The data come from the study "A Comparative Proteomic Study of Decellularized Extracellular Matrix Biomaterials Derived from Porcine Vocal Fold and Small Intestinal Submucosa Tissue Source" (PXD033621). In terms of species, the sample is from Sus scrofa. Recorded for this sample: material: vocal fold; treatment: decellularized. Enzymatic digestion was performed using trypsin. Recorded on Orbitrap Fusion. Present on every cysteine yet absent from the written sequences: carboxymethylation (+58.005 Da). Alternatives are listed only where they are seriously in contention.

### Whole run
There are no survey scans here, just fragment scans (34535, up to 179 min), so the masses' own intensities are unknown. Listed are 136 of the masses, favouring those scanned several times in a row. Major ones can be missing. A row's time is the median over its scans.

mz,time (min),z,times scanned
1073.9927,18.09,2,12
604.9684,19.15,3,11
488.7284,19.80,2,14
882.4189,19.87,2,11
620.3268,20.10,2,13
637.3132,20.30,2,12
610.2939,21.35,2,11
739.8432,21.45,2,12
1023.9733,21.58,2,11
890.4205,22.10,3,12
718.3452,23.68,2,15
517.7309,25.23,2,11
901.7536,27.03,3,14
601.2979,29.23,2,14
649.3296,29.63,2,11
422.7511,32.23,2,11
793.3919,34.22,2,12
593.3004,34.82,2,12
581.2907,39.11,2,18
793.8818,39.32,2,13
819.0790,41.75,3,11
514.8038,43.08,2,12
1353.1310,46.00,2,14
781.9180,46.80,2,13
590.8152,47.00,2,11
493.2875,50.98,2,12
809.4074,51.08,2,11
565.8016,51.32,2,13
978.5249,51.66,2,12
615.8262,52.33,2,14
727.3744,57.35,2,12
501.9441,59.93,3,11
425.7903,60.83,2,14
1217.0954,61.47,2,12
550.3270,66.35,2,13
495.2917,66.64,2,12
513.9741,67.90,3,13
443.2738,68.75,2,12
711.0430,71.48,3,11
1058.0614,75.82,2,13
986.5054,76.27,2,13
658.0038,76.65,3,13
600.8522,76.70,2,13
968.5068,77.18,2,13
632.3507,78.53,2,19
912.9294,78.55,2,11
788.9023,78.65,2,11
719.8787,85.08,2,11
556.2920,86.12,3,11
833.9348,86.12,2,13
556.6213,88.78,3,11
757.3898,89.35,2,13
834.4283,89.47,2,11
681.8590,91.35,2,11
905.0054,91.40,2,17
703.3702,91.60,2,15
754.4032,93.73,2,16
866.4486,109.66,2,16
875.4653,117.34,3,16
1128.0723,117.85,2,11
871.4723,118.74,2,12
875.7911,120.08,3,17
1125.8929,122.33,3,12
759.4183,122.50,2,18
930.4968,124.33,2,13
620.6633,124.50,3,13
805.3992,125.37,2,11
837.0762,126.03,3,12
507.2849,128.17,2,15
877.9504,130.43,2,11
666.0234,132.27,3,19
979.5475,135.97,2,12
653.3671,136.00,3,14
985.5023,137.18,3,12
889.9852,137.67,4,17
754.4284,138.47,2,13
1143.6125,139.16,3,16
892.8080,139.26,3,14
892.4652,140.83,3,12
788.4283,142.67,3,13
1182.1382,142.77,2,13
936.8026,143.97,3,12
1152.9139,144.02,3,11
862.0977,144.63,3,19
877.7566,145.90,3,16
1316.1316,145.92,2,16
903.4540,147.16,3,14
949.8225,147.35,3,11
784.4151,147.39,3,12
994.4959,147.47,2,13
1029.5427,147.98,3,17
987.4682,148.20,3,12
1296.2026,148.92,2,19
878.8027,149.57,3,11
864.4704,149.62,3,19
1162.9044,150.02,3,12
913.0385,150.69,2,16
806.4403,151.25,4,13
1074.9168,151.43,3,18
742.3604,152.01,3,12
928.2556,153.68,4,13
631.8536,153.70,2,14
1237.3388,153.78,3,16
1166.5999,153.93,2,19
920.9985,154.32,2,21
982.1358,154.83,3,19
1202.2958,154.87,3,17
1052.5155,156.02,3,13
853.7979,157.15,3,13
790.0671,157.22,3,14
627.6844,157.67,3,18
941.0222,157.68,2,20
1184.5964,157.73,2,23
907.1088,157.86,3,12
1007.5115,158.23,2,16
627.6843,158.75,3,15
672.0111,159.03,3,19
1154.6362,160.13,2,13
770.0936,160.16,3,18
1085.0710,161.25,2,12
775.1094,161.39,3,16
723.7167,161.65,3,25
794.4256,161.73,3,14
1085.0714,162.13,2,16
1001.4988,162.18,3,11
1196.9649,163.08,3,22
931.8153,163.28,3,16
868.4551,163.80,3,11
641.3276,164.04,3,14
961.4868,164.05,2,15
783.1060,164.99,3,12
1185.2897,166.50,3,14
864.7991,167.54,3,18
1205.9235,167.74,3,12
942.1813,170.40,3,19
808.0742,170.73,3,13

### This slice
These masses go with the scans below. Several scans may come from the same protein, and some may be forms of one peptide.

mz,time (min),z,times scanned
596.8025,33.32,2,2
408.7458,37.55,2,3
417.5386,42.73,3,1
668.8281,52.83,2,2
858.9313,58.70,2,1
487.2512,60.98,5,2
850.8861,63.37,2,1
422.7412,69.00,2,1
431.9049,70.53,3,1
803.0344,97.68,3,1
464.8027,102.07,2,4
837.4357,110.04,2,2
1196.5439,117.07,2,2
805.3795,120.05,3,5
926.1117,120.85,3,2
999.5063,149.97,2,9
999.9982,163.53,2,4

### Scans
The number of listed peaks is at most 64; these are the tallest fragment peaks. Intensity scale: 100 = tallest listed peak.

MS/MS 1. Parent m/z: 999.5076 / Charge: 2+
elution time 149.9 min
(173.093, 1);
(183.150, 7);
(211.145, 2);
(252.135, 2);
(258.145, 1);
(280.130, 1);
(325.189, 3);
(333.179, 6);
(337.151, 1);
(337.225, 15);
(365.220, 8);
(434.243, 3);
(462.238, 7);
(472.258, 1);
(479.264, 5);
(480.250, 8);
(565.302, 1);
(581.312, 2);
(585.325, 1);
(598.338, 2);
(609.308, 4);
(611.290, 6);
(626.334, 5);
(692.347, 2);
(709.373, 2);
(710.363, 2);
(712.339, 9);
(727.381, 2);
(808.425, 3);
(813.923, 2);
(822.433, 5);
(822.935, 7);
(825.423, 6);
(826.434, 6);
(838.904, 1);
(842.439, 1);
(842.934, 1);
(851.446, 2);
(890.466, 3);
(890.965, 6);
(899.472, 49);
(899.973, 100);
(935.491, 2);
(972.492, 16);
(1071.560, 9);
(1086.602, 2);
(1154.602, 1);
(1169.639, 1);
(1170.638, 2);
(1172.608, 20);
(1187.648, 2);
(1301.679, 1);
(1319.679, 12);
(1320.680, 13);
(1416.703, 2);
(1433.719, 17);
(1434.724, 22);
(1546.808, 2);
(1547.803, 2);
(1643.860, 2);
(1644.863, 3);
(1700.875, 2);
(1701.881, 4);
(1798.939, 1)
Marked peaks:
- a2, 173.093
- int. PI-28, 183.150
- int. PI, 211.145
- int. PGP, 252.135
- y2-18, 258.145
- b3-18, 280.130
- int. PIN, 325.189
- y3, 333.179
- b4-18, 337.151
- int. PGPI, 365.220
- y4-18, 462.238
- int. PINF, 472.258
- int. PGPIN, 479.264
- y4, 480.250
- b6, 565.302
- y5, 611.290
- int. PGPINF, 626.334
- y6, 712.339
- y14-17^2, 813.923
- y14^2, 822.433
- y14^2 13C, 822.935
- y7, 825.423
- y15-17^2, 842.439
- y15-17^2 13C, 842.934
- y16-18^2, 890.466
- y16-17^2, 890.965
- y16^2, 899.472
- y16^2 13C, 899.973
- y8, 972.492
- y9, 1071.560
- y10-18, 1154.602
- y10, 1172.608
- y11-18, 1301.679
- y11, 1319.679
- y11 13C, 1320.680
- y12-17, 1416.703
- y12, 1433.719
- y12 13C, 1434.724
- y13, 1546.808
- y13 13C, 1547.803
- y14, 1643.860
- y14 13C, 1644.863
- y15, 1700.875
- y15 13C, 1701.881
Possible identities:
#1 EAPGPINFTVFLTMFGEK: 99%
Source protein: MYL2 (MYL2, Q8MHY0)

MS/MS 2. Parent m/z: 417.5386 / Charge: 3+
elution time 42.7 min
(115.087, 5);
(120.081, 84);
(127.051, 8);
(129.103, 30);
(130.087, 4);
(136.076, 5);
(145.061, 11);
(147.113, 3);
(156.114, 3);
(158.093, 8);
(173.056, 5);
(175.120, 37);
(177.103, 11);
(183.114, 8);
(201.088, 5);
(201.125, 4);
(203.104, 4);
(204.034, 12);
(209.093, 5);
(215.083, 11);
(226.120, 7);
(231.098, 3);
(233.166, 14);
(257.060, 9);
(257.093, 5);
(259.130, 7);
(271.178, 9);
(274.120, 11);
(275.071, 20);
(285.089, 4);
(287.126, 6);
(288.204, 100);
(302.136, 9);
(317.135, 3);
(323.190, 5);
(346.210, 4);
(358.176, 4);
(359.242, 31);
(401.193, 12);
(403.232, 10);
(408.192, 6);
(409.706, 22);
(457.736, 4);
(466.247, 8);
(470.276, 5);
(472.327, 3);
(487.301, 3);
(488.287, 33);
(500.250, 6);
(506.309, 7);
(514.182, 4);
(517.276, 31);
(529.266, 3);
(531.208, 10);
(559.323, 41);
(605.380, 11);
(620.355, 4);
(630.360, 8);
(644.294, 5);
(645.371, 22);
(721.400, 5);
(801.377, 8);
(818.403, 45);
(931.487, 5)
Marked peaks: no ion series assigned
Possible identities: unknown

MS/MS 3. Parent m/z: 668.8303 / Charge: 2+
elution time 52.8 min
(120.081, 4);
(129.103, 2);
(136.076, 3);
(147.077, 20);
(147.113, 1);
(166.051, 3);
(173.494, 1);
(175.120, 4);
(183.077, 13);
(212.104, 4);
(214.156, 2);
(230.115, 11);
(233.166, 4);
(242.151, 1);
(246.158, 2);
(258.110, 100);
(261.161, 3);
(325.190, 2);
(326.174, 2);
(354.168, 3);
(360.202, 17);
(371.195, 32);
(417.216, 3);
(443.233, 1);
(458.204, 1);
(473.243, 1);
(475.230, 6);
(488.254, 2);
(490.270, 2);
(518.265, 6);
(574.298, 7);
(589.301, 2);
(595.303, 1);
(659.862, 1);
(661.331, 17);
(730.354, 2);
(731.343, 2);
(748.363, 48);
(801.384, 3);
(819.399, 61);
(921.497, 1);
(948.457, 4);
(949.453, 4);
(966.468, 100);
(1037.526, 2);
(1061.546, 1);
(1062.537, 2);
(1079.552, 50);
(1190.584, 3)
Marked peaks:
- F immonium, 120.081
- y1, 175.120
- a3, 230.115
- int. IF-28, 233.166
- int. GAI, 242.151
- b3, 258.110
- int. IF, 261.161
- b4, 371.195
- y7-17^2, 475.230
- a5, 490.270
- b5, 518.265
- y4, 589.301
- y10-18^2, 595.303
- b7-18, 730.354
- b7, 748.363
- y6-18, 801.384
- y6, 819.399
- y7-18, 948.457
- y7-17, 949.453
- y7, 966.468
- y8-18, 1061.546
- y8-17, 1062.537
- y8, 1079.552
- y10-17, 1190.584
Possible identities:
#1 EGAIFTT[Formyl]WVER: 30%
#2 something else: 70%

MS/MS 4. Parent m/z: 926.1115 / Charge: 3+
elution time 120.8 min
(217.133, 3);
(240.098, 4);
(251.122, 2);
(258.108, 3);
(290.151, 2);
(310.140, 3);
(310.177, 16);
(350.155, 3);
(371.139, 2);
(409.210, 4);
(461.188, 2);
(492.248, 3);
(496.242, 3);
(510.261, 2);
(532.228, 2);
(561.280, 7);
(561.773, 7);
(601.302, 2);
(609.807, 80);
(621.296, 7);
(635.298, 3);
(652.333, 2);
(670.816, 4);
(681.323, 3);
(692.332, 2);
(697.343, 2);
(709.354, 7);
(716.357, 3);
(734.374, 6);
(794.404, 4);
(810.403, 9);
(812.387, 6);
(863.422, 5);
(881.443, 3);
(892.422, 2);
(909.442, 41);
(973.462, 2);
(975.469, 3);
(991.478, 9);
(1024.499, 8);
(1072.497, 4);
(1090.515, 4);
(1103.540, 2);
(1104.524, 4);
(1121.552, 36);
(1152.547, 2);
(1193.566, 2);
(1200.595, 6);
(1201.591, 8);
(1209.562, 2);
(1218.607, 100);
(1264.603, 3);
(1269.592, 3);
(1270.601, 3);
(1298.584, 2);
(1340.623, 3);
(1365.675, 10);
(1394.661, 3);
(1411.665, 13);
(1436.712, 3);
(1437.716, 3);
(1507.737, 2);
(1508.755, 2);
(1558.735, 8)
Marked peaks:
- int. EQ-18, 240.098
- int. EQ, 258.108
- int. FAA, 290.151
- int. PPD, 310.140
- y2, 310.177
- int. MFA, 350.155
- int. PPDV, 409.210
- b4, 492.248
- b8^2, 496.242
- int. PPDVT, 510.261
- y10^2, 561.280
- y11^2, 609.807
- b5, 621.296
- b10^2, 635.298
- y5, 652.333
- b11^2, 670.816
- y6-17, 692.332
- y6, 709.354
- b6, 734.374
- y7, 810.403
- b7, 863.422
- b8-18, 973.462
- b8, 991.478
- y9, 1024.499
- y10-18, 1103.540
- y10, 1121.552
- y11-18, 1200.595
- y11-18 13C, 1201.591
- y11, 1218.607
- b10, 1269.592
- b10 13C, 1270.601
- b11, 1340.623
- y12, 1365.675
- b12, 1411.665
- y13, 1436.712
- y13 13C, 1437.716
- y14, 1507.737
- b13, 1558.735
Possible identities:
#1 FSKEEIEQMFAAFPPDVTGNLDYK: 99%
Source protein: MYL2 (MYL2, Q8MHY0)

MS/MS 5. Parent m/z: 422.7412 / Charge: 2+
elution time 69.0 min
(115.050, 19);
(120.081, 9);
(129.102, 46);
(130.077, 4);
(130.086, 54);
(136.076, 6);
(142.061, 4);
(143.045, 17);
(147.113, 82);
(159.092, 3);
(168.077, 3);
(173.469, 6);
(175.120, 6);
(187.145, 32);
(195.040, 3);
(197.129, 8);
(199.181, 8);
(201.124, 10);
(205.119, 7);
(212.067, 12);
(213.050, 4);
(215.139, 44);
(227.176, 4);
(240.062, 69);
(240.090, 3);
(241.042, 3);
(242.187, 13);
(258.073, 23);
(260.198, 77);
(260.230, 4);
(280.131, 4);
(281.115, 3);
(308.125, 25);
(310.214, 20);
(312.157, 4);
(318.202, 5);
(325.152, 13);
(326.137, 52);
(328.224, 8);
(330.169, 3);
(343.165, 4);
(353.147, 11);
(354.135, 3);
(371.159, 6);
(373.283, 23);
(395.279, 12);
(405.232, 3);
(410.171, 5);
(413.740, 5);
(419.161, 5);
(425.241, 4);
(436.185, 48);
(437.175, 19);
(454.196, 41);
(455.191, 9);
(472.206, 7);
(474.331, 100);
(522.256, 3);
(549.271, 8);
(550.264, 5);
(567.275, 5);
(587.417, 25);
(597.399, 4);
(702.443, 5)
Marked peaks:
- a1, 115.050
- y1-18, 129.102
- y1-17, 130.086
- b1, 143.045
- y1, 147.113
- int. IT-28, 187.145
- int. IT-18, 197.129
- int. LL-28, 199.181
- int. IT, 215.139
- int. LL, 227.176
- b2-18, 240.062
- y2-18, 242.187
- b2, 258.073
- y2, 260.198
- int. ITL-18, 310.214
- int. DIT-18, 312.157
- int. ITL, 328.224
- int. DIT, 330.169
- a3, 343.165
- b3-18, 353.147
- b3-17, 354.135
- b3, 371.159
- y3, 373.283
- p-18^2, 413.740
- b4-18, 454.196
- b4, 472.206
- y4, 474.331
- b5-18, 567.275
- y5, 587.417
- y6, 702.443
Possible identities:
#1 [Formyl]-NDITLLK: 45%
#2 [Formyl]-NDLTLLK: 45%
#3 something else: 10%
The I/L forms fit the peaks equally well.
Source protein: Chymotrypsinogen B (P00767, Bos taurus), a common contaminant

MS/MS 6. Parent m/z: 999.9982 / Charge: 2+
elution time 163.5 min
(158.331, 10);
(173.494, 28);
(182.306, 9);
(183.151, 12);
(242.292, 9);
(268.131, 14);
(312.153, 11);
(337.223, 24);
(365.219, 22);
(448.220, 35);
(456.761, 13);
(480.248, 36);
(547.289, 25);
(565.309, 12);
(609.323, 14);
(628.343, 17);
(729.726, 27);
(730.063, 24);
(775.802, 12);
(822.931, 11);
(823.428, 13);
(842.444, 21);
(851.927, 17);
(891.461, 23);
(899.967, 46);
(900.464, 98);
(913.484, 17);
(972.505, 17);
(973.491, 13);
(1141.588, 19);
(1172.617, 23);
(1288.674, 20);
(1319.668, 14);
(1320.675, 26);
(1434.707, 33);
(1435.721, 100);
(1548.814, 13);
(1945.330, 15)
Relative to scan 1, this peptide measures about 0.98 Da heavier. Recurring here: scan 1's b6, y4, y8, y10 and y11. Moved by the same mass, divided by the ion's charge: that scan's y12 to 1434.707, y14^2 to 822.931, y16^2 to 899.967.
Marked peaks:
- y4, 480.248
- b6-18, 547.289
- b6, 565.309
- y14^2, 822.931
- y14^2 13C, 823.428
- y15-18^2, 842.444
- y16-17^2, 891.461
- y16^2, 899.967
- y16^2 13C, 900.464
- y8, 972.505
- y10, 1172.617
- y11, 1319.668
- y12, 1434.707
Possible identities:
#1 EAPGPIN[Deamidated]FTVFLTMFGEK: 85%
#2 something else: 15%
Source protein: MYL2 (MYL2, Q8MHY0)

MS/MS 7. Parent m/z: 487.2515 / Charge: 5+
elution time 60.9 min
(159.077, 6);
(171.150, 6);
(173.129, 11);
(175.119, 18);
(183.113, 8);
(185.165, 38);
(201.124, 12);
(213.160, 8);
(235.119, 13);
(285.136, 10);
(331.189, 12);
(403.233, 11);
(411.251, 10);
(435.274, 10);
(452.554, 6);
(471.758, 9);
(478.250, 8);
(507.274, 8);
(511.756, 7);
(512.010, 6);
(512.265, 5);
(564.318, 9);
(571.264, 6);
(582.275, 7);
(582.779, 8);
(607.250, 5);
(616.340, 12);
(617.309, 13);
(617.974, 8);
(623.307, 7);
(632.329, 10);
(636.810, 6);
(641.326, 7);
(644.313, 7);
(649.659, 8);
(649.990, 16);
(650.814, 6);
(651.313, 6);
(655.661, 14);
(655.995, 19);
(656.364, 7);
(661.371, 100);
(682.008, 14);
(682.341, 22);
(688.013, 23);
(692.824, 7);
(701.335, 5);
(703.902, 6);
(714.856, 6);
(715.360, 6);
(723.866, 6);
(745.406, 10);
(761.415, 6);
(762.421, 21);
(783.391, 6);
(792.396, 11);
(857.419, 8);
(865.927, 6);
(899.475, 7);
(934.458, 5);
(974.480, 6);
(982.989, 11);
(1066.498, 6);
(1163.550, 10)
Marked peaks:
- int. SA, 159.077
- int. LS-28, 173.129
- y1, 175.119
- int. LS-18, 183.113
- a2, 185.165
- int. LS, 201.124
- b2, 213.160
- int. PH, 235.119
- int. HF, 285.136
- y5^2, 331.189
- y3, 435.274
- y4, 564.318
- y15^3, 623.307
- y11-18^2, 641.326
- y16^3, 655.661
- y16^3 13C, 655.995
- y5, 661.371
- y17^3, 688.013
- y12-18^2, 714.856
- y12-17^2, 715.360
- y12^2, 723.866
- y6, 762.421
- y13-18^2, 783.391
- y13^2, 792.396
- y14-17^2, 857.419
- y14^2, 865.927
- y7, 899.475
- y15^2, 934.458
- y16-17^2, 974.480
- y16^2, 982.989
Possible identities:
#1 VLSAPPHFHFGQTNHTPEFLR: 99%
Source protein: Elongation factor 1-gamma (EEF1G, Q29387)

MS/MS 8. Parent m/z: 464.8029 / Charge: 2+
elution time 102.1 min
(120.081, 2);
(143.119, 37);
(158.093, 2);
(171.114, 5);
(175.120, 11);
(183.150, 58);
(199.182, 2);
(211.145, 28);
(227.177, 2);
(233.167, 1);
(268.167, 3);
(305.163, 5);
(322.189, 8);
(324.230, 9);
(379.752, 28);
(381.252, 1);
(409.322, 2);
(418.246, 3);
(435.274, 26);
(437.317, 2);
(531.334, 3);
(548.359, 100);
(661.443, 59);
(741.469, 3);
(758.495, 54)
Marked peaks:
- F immonium, 120.081
- a2, 143.119
- y1-17, 158.093
- b2, 171.114
- y1, 175.120
- int. LP-28, 183.150
- int. LL-28, 199.182
- int. LP, 211.145
- int. LL, 227.177
- b3, 268.167
- y2-17, 305.163
- y2, 322.189
- int. LPL, 324.230
- y6^2, 379.752
- b4, 381.252
- y3-17, 418.246
- y3, 435.274
- int. LPLL, 437.317
- y4-17, 531.334
- y4, 548.359
- y5, 661.443
- y6-17, 741.469
- y6, 758.495
Possible identities:
#1 GLPLLLFR: 98%
Source protein: D-3-phosphoglycerate dehydrogenase (PHGDH, A5GFY8)

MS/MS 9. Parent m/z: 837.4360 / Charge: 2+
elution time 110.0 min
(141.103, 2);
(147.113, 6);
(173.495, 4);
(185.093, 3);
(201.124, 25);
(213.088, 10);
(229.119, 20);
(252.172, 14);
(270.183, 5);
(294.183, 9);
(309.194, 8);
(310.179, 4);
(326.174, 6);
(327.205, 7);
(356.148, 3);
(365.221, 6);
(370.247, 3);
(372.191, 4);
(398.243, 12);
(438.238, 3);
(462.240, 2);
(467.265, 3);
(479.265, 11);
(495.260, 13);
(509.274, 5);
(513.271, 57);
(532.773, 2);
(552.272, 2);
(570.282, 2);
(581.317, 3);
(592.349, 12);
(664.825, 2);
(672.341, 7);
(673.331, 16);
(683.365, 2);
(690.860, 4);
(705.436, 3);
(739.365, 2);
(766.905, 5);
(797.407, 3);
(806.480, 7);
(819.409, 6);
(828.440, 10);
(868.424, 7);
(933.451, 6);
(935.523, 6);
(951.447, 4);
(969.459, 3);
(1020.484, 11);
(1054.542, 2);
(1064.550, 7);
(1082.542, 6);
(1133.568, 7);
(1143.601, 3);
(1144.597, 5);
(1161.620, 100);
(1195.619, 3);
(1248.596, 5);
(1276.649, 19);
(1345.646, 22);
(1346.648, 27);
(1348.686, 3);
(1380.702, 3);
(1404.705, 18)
Marked peaks:
- y1, 147.113
- int. DP-28, 185.093
- int. DP, 213.088
- b2-18, 252.172
- b2, 270.183
- y2, 294.183
- b3-18, 309.194
- b3-17, 310.179
- b3, 327.205
- int. PEE, 356.148
- y3, 365.221
- a4, 370.247
- int. KGAD, 372.191
- b4, 398.243
- y4-17, 462.240
- y4, 479.265
- b5-18, 495.260
- b5, 513.271
- b10-18^2, 532.773
- int. PEETI, 570.282
- y10^2, 581.317
- y5, 592.349
- int. PEETIL, 683.365
- b13^2, 690.860
- y6, 705.436
- b7, 739.365
- y14^2, 766.905
- y7, 806.480
- p-18^2, 828.440
- y8, 935.523
- b9-18, 951.447
- b9, 969.459
- a10, 1054.542
- b10, 1082.542
- y10-18, 1143.601
- y10-17, 1144.597
- y10, 1161.620
- b11, 1195.619
- y11, 1276.649
- b13, 1380.702
- y13, 1404.705
Possible identities:
#1 [Formyl]-LKGADPEETILNAFK: 85%
#2 something else: 15%
Source protein: MYL2 (MYL2, Q8MHY0)

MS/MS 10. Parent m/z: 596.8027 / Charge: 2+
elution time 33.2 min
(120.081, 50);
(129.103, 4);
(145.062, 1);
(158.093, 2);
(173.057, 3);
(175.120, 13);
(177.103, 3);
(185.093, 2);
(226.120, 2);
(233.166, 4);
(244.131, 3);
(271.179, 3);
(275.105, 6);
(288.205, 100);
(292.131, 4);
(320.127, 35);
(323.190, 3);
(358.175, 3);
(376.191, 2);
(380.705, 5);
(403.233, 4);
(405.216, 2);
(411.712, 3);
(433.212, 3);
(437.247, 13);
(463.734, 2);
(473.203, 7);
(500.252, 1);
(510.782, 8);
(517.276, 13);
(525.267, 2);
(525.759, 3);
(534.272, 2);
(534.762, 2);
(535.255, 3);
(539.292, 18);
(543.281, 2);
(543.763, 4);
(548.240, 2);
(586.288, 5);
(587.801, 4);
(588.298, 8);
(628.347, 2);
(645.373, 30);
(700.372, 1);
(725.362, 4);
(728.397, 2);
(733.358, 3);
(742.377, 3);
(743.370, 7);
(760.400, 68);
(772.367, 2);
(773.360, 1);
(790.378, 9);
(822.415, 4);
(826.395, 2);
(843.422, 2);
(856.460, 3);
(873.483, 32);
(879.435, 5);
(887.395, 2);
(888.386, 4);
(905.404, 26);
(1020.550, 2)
Marked peaks:
- F immonium, 120.081
- a2, 145.062
- y1-17, 158.093
- b2, 173.057
- y1, 175.120
- int. DK, 244.131
- y2-17, 271.179
- y2, 288.205
- a3, 292.131
- b3, 320.127
- y5^2, 323.190
- int. DKN, 358.175
- int. FID, 376.191
- y6^2, 380.705
- y3, 403.233
- a4, 405.216
- b4, 433.212
- y7^2, 437.247
- int. DKND, 473.203
- y4-17, 500.252
- y8^2, 510.782
- y4, 517.276
- y9^2, 539.292
- b5, 548.240
- p-18^2, 587.801
- p-17^2, 588.298
- y5-17, 628.347
- y5, 645.373
- y6-17, 743.370
- y6, 760.400
- b7-18, 772.367
- b7, 790.378
- y7-17, 856.460
- y7, 873.483
- b8-18, 887.395
- b8-17, 888.386
- b8, 905.404
- y8, 1020.550
Possible identities:
#1 DGFIDKNDLR: 99%
Source protein: MYL2 (MYL2, Q8MHY0)

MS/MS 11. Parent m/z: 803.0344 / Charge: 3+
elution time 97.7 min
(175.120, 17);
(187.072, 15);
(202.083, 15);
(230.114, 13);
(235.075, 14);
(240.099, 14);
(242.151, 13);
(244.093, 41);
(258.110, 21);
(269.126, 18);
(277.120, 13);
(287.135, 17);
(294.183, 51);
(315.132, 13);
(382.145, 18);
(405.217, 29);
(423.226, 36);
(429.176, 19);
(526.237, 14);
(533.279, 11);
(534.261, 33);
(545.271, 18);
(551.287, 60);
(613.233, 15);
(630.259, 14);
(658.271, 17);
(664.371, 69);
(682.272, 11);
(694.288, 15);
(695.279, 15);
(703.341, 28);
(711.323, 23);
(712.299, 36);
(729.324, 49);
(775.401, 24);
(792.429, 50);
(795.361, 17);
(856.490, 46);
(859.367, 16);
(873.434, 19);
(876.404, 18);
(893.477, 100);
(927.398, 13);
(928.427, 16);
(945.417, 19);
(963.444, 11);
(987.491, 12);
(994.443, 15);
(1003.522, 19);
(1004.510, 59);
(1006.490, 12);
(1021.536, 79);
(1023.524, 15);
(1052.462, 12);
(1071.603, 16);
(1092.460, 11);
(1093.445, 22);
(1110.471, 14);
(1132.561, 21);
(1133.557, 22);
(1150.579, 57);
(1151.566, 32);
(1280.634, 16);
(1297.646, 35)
Marked peaks:
- b2, 187.072
- int. NS, 202.083
- int. QT, 230.114
- int. SM[Oxidation], 235.075
- int. EQ-18, 240.099
- int. QI, 242.151
- b3, 244.093
- int. EQ, 258.110
- int. FE, 277.120
- a4, 287.135
- y2, 294.183
- b4, 315.132
- int. FSM[Oxidation], 382.145
- y3-18, 405.217
- y3, 423.226
- b5, 429.176
- y4-18, 533.279
- y4-17, 534.261
- y4, 551.287
- y5, 664.371
- b8-17, 712.299
- b8, 729.324
- y6-17, 775.401
- y6, 792.429
- b9-17, 859.367
- y7, 893.477
- b10-18, 945.417
- y8-18, 1003.522
- y8-17, 1004.510
- y8, 1021.536
- y9-18, 1132.561
- y9-17, 1133.557
- y9, 1150.579
- y10-17, 1280.634
- y10, 1297.646
Possible identities:
#1 ADGANSNVFSM[Oxidation]FEQTQIQEFK: 99%
Source protein: MYL2 (MYL2, Q8MHY0)

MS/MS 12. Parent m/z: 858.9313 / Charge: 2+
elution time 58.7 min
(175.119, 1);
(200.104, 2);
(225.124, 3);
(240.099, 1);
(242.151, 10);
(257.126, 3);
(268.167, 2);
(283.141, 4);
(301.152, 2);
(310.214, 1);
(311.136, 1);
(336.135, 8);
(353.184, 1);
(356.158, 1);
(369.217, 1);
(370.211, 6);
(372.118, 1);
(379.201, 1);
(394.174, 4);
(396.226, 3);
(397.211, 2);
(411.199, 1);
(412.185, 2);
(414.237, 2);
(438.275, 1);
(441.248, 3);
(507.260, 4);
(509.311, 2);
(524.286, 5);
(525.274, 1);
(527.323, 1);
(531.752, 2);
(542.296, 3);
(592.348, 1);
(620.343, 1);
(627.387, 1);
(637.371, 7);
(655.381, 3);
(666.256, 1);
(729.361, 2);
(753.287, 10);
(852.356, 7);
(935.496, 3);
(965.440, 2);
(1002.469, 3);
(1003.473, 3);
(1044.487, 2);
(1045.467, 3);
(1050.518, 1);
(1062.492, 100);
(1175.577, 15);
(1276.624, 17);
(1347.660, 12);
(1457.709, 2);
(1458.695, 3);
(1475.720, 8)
Marked peaks:
- y1, 175.119
- int. QA, 200.104
- b2-17, 225.124
- b2, 242.151
- int. QQ, 257.126
- int. QAT-18, 283.141
- int. QAT, 301.152
- int. PIV, 310.214
- y2, 336.135
- b3-17, 353.184
- b3, 370.211
- int. QATL, 414.237
- b4, 441.248
- b5-18, 524.286
- b5-17, 525.274
- y9^2, 531.752
- b5, 542.296
- a6, 627.387
- b6-18, 637.371
- b6, 655.381
- y5, 666.256
- y13-18^2, 729.361
- y6, 753.287
- y7, 852.356
- y8, 965.440
- y9-18, 1044.487
- y9-17, 1045.467
- y9, 1062.492
- y10, 1175.577
- y11, 1276.624
- y12, 1347.660
- y13-18, 1457.709
- y13-17, 1458.695
- y13, 1475.720
Possible identities:
#1 LQQATLPIVSNTDCR: 99%
Source protein: Chymotrypsinogen B (P00767, Bos taurus), a common contaminant

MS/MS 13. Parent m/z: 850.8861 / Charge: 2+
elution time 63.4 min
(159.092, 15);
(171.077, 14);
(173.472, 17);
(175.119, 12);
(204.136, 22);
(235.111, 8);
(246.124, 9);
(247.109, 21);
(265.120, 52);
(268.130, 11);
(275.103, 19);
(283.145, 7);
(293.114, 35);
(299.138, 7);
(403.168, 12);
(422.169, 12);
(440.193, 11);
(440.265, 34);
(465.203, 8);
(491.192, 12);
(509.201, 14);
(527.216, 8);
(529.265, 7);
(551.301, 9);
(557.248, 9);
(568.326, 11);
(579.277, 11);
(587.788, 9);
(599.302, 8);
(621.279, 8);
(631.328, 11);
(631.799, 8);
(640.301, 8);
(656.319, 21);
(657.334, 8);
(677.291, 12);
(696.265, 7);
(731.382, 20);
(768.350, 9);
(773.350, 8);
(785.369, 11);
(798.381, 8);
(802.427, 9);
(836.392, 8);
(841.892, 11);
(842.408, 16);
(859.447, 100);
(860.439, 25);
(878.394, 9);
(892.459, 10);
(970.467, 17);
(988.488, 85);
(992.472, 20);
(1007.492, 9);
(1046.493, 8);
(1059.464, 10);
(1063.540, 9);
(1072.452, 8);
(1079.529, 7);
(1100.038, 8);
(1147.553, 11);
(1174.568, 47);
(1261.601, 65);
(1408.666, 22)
Marked peaks:
- W immonium, 159.092
- y2, 204.136
- int. FS, 235.111
- a2, 265.120
- b2-18, 275.103
- b2, 293.114
- b3-18, 422.169
- y4, 440.265
- b4-18, 509.201
- b4, 527.216
- y5-17, 551.301
- y5, 568.326
- y10-17^2, 579.277
- y10^2, 587.788
- y6, 731.382
- y7, 802.427
- p-18^2, 841.892
- y8, 859.447
- y9, 988.488
- y10, 1174.568
- y11, 1261.601
- y12, 1408.666
Possible identities:
#1 EYFSWEGAYQHVGK: 99%
Source protein: Elongation factor 1-gamma (EEF1G, Q29387)

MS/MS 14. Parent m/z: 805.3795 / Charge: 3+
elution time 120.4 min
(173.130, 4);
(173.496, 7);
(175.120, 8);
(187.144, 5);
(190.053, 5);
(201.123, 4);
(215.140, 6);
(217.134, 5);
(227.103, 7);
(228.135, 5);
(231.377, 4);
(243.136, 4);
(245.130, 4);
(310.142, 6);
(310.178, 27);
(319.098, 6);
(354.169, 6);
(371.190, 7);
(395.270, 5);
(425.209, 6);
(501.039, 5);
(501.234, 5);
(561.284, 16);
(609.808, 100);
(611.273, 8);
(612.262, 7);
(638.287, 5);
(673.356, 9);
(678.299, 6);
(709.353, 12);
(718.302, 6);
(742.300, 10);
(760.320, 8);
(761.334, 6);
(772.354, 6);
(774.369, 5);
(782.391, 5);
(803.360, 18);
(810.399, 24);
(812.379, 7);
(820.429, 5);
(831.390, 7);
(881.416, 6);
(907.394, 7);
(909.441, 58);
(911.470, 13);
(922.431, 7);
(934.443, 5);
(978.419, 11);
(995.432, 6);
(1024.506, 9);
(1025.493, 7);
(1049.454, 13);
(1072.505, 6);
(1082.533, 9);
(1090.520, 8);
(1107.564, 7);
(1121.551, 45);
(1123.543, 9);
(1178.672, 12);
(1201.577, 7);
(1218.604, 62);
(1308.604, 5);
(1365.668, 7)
Relative to scan 4, this peptide measures about 362.20 Da lighter. Shared peaks include scan 4's y6, y7, y9, y10, y10^2, y11, y11^2 and y12. Shifted by that mass: scan 4's b10 to 907.394 (b7 here), b11 to 978.419 (b8 here), b12 to 1049.454 (b9 here).
Marked peaks:
- int. VT-28, 173.130
- int. VT, 201.123
- int. EI-28, 215.140
- int. FP-28, 217.134
- int. NL, 228.135
- int. EI, 243.136
- int. FP, 245.130
- int. PPD, 310.142
- y2, 310.178
- b3-18, 354.169
- y3, 425.209
- y10^2, 561.284
- y11^2, 609.808
- b5-18, 611.273
- b5-17, 612.262
- y6, 709.353
- b6-18, 742.300
- b6, 760.320
- y7, 810.399
- b7, 907.394
- b8, 978.419
- y9, 1024.506
- b9, 1049.454
- y10, 1121.551
- y11-17, 1201.577
- y11, 1218.604
- y12, 1365.668
Possible identities:
#1 EEIEQMFAAFPPDVTGNLDYK: 99%
Source protein: MYL2 (MYL2, Q8MHY0)

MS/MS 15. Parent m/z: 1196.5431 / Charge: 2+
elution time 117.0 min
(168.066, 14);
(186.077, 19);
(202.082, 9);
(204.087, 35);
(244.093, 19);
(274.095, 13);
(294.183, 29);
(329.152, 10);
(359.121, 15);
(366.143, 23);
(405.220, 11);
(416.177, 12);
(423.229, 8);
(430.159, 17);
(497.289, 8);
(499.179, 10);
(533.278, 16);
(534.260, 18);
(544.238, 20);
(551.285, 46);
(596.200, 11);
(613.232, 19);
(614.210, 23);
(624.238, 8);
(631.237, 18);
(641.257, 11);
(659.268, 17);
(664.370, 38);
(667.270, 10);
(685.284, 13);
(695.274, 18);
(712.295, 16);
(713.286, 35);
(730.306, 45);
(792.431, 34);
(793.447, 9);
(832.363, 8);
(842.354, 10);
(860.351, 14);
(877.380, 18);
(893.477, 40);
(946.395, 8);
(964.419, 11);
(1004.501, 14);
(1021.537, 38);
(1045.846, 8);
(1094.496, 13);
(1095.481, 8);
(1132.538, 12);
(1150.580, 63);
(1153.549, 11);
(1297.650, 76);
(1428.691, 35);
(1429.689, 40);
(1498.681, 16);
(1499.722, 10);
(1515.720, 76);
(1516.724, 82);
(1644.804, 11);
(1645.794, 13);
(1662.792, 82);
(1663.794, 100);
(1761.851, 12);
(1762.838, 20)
Against scan 11, this peptide measures about 15.01 Da lighter. Shared peaks include scan 11's y3, y4, y5, y6, y7, y8, y9 and y10.
Marked peaks:
- int. SN, 202.082
- b3, 244.093
- y2, 294.183
- int. DGAN[Deamidated], 359.121
- y3-18, 405.220
- int. N[Deamidated]SNV, 416.177
- y3, 423.229
- b5, 430.159
- b6-18, 499.179
- y4-18, 533.278
- y4-17, 534.260
- y4, 551.285
- b7-18, 613.232
- b7-17, 614.210
- b7, 631.237
- y5, 664.370
- b8-18, 712.295
- b8-17, 713.286
- b8, 730.306
- y6, 792.431
- b9-17, 860.351
- b9, 877.380
- y7, 893.477
- b10-18, 946.395
- y8-17, 1004.501
- y8, 1021.537
- y9, 1150.580
- y10, 1297.650
- y11, 1428.691
- y11 13C, 1429.689
- y12, 1515.720
- y12 13C, 1516.724
- y13, 1662.792
- y13 13C, 1663.794
- y14, 1761.851
Possible identities:
#1 ADGAN[Deamidated]SNVFSMFEQTQIQEFK: 98%
Source protein: MYL2 (MYL2, Q8MHY0)

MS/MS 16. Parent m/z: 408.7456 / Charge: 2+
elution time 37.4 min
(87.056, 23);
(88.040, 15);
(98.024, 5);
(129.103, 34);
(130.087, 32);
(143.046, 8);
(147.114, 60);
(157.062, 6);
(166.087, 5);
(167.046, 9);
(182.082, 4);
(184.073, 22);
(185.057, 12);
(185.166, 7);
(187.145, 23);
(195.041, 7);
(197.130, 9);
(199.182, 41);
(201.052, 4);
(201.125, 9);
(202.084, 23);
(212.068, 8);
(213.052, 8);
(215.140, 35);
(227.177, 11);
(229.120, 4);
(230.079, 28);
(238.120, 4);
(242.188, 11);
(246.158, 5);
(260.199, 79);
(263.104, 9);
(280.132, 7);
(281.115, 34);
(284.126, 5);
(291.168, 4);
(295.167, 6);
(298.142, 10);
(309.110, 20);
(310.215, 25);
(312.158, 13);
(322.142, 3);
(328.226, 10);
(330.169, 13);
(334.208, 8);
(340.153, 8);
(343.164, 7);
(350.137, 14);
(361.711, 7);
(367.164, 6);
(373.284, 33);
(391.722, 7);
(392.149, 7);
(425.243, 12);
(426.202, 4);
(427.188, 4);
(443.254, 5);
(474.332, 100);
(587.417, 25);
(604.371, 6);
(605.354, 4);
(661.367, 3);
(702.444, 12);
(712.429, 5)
Marked peaks:
- a1, 87.056
- D immonium, 88.040
- y1-18, 129.103
- y1-17, 130.087
- y1, 147.114
- int. IT-28, 187.145
- int. IT-18, 197.130
- int. LL-28, 199.182
- int. DI-28, 201.125
- a2, 202.084
- b2-18, 212.068
- b2-17, 213.052
- int. IT, 215.140
- int. LL, 227.177
- int. DI, 229.120
- b2, 230.079
- y2-18, 242.188
- y2, 260.199
- int. ITL-18, 310.215
- int. DIT-18, 312.158
- int. ITL, 328.226
- int. DIT, 330.169
- b3, 343.164
- y3, 373.284
- b4-18, 426.202
- b4-17, 427.188
- int. DITL, 443.254
- y4, 474.332
- y5, 587.417
- y6, 702.444
Possible identities:
#1 NDITLLK: 98%
Source protein: Chymotrypsinogen B (P00767, Bos taurus), a common contaminant

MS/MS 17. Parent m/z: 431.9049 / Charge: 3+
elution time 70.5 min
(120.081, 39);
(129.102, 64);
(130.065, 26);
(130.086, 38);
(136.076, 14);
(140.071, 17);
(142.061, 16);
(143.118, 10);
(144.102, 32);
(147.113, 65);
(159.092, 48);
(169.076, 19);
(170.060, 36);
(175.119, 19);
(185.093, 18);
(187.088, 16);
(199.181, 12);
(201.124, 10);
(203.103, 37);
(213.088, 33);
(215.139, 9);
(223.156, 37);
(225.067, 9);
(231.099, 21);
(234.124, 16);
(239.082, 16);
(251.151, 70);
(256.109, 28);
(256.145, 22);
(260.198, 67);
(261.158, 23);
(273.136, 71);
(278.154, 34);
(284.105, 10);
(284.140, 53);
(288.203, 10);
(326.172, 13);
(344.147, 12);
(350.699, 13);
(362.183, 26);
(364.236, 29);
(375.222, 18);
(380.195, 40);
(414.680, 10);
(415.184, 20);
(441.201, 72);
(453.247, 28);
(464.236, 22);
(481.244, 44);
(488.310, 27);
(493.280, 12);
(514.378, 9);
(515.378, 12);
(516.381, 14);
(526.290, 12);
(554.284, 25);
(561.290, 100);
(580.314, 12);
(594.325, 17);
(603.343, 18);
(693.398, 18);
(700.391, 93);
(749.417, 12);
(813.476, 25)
Marked peaks:
- y1-18, 129.102
- y1-17, 130.086
- y1, 147.113
- a2, 203.103
- b2-18, 213.088
- b2, 231.099
- y2, 260.198
- b3-18, 326.172
- int. DLD, 344.147
- y6^2, 350.699
- int. ELH-18, 362.183
- int. LHI, 364.236
- y3, 375.222
- int. ELH, 380.195
- int. PDLD, 441.201
- a4, 453.247
- b4, 481.244
- y4, 488.310
- int. ELHI, 493.280
- int. PDLDL, 554.284
- b5, 594.325
- y5, 603.343
- y6, 700.391
- y7, 813.476
Possible identities:
#1 TELHIPDLDLK: 99%
Source protein: Basigin (BSG, A0A8D0QPS6)

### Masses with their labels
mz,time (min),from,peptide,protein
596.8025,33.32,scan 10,DGFIDKNDLR,MYL2
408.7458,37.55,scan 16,NDITLLK,"Chymotrypsinogen B (P00767) of Bos taurus, a contaminant"
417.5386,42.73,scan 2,not assigned,-
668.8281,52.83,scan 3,EGAIFTT[Formyl]WVER (only a guess),-
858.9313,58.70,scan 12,LQQATLPIVSNTDCR,"Chymotrypsinogen B (P00767) of Bos taurus, a contaminant"
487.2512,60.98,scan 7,VLSAPPHFHFGQTNHTPEFLR,EEF1G
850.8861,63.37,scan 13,EYFSWEGAYQHVGK,EEF1G
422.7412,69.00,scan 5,[Formyl]-NDITLLK (I or L uncertain),"Chymotrypsinogen B (P00767) of Bos taurus, a contaminant"
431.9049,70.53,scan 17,TELHIPDLDLK,BSG
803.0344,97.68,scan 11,ADGANSNVFSM[Oxidation]FEQTQIQEFK,MYL2
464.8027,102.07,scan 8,GLPLLLFR,PHGDH
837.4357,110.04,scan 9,[Formyl]-LKGADPEETILNAFK,MYL2
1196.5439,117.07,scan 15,ADGAN[Deamidated]SNVFSMFEQTQIQEFK,MYL2
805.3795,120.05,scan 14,EEIEQMFAAFPPDVTGNLDYK,MYL2
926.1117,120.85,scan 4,FSKEEIEQMFAAFPPDVTGNLDYK,MYL2
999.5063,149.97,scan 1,EAPGPINFTVFLTMFGEK,MYL2
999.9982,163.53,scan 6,EAPGPIN[Deamidated]FTVFLTMFGEK,MYL2

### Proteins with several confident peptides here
- Scans 1, 4, 6, 9, 10, 11, 14 and 15: 6 peptides of MYL2 (MYL2, Q8MHY0). These scans cover residues 10-30, 41-50, 72-104 and 130-153 of its 166 residues.
- Scans 5, 12 and 16: 2 peptides of Chymotrypsinogen B (P00767, Bos taurus), a common contaminant. These scans cover residues 101-107 and 155-169 of its 245 residues.
- Scans 7 and 13: 2 peptides of Elongation factor 1-gamma (EEF1G, Q29387). These scans cover residues 26-46 and 410-423 of its 432 residues.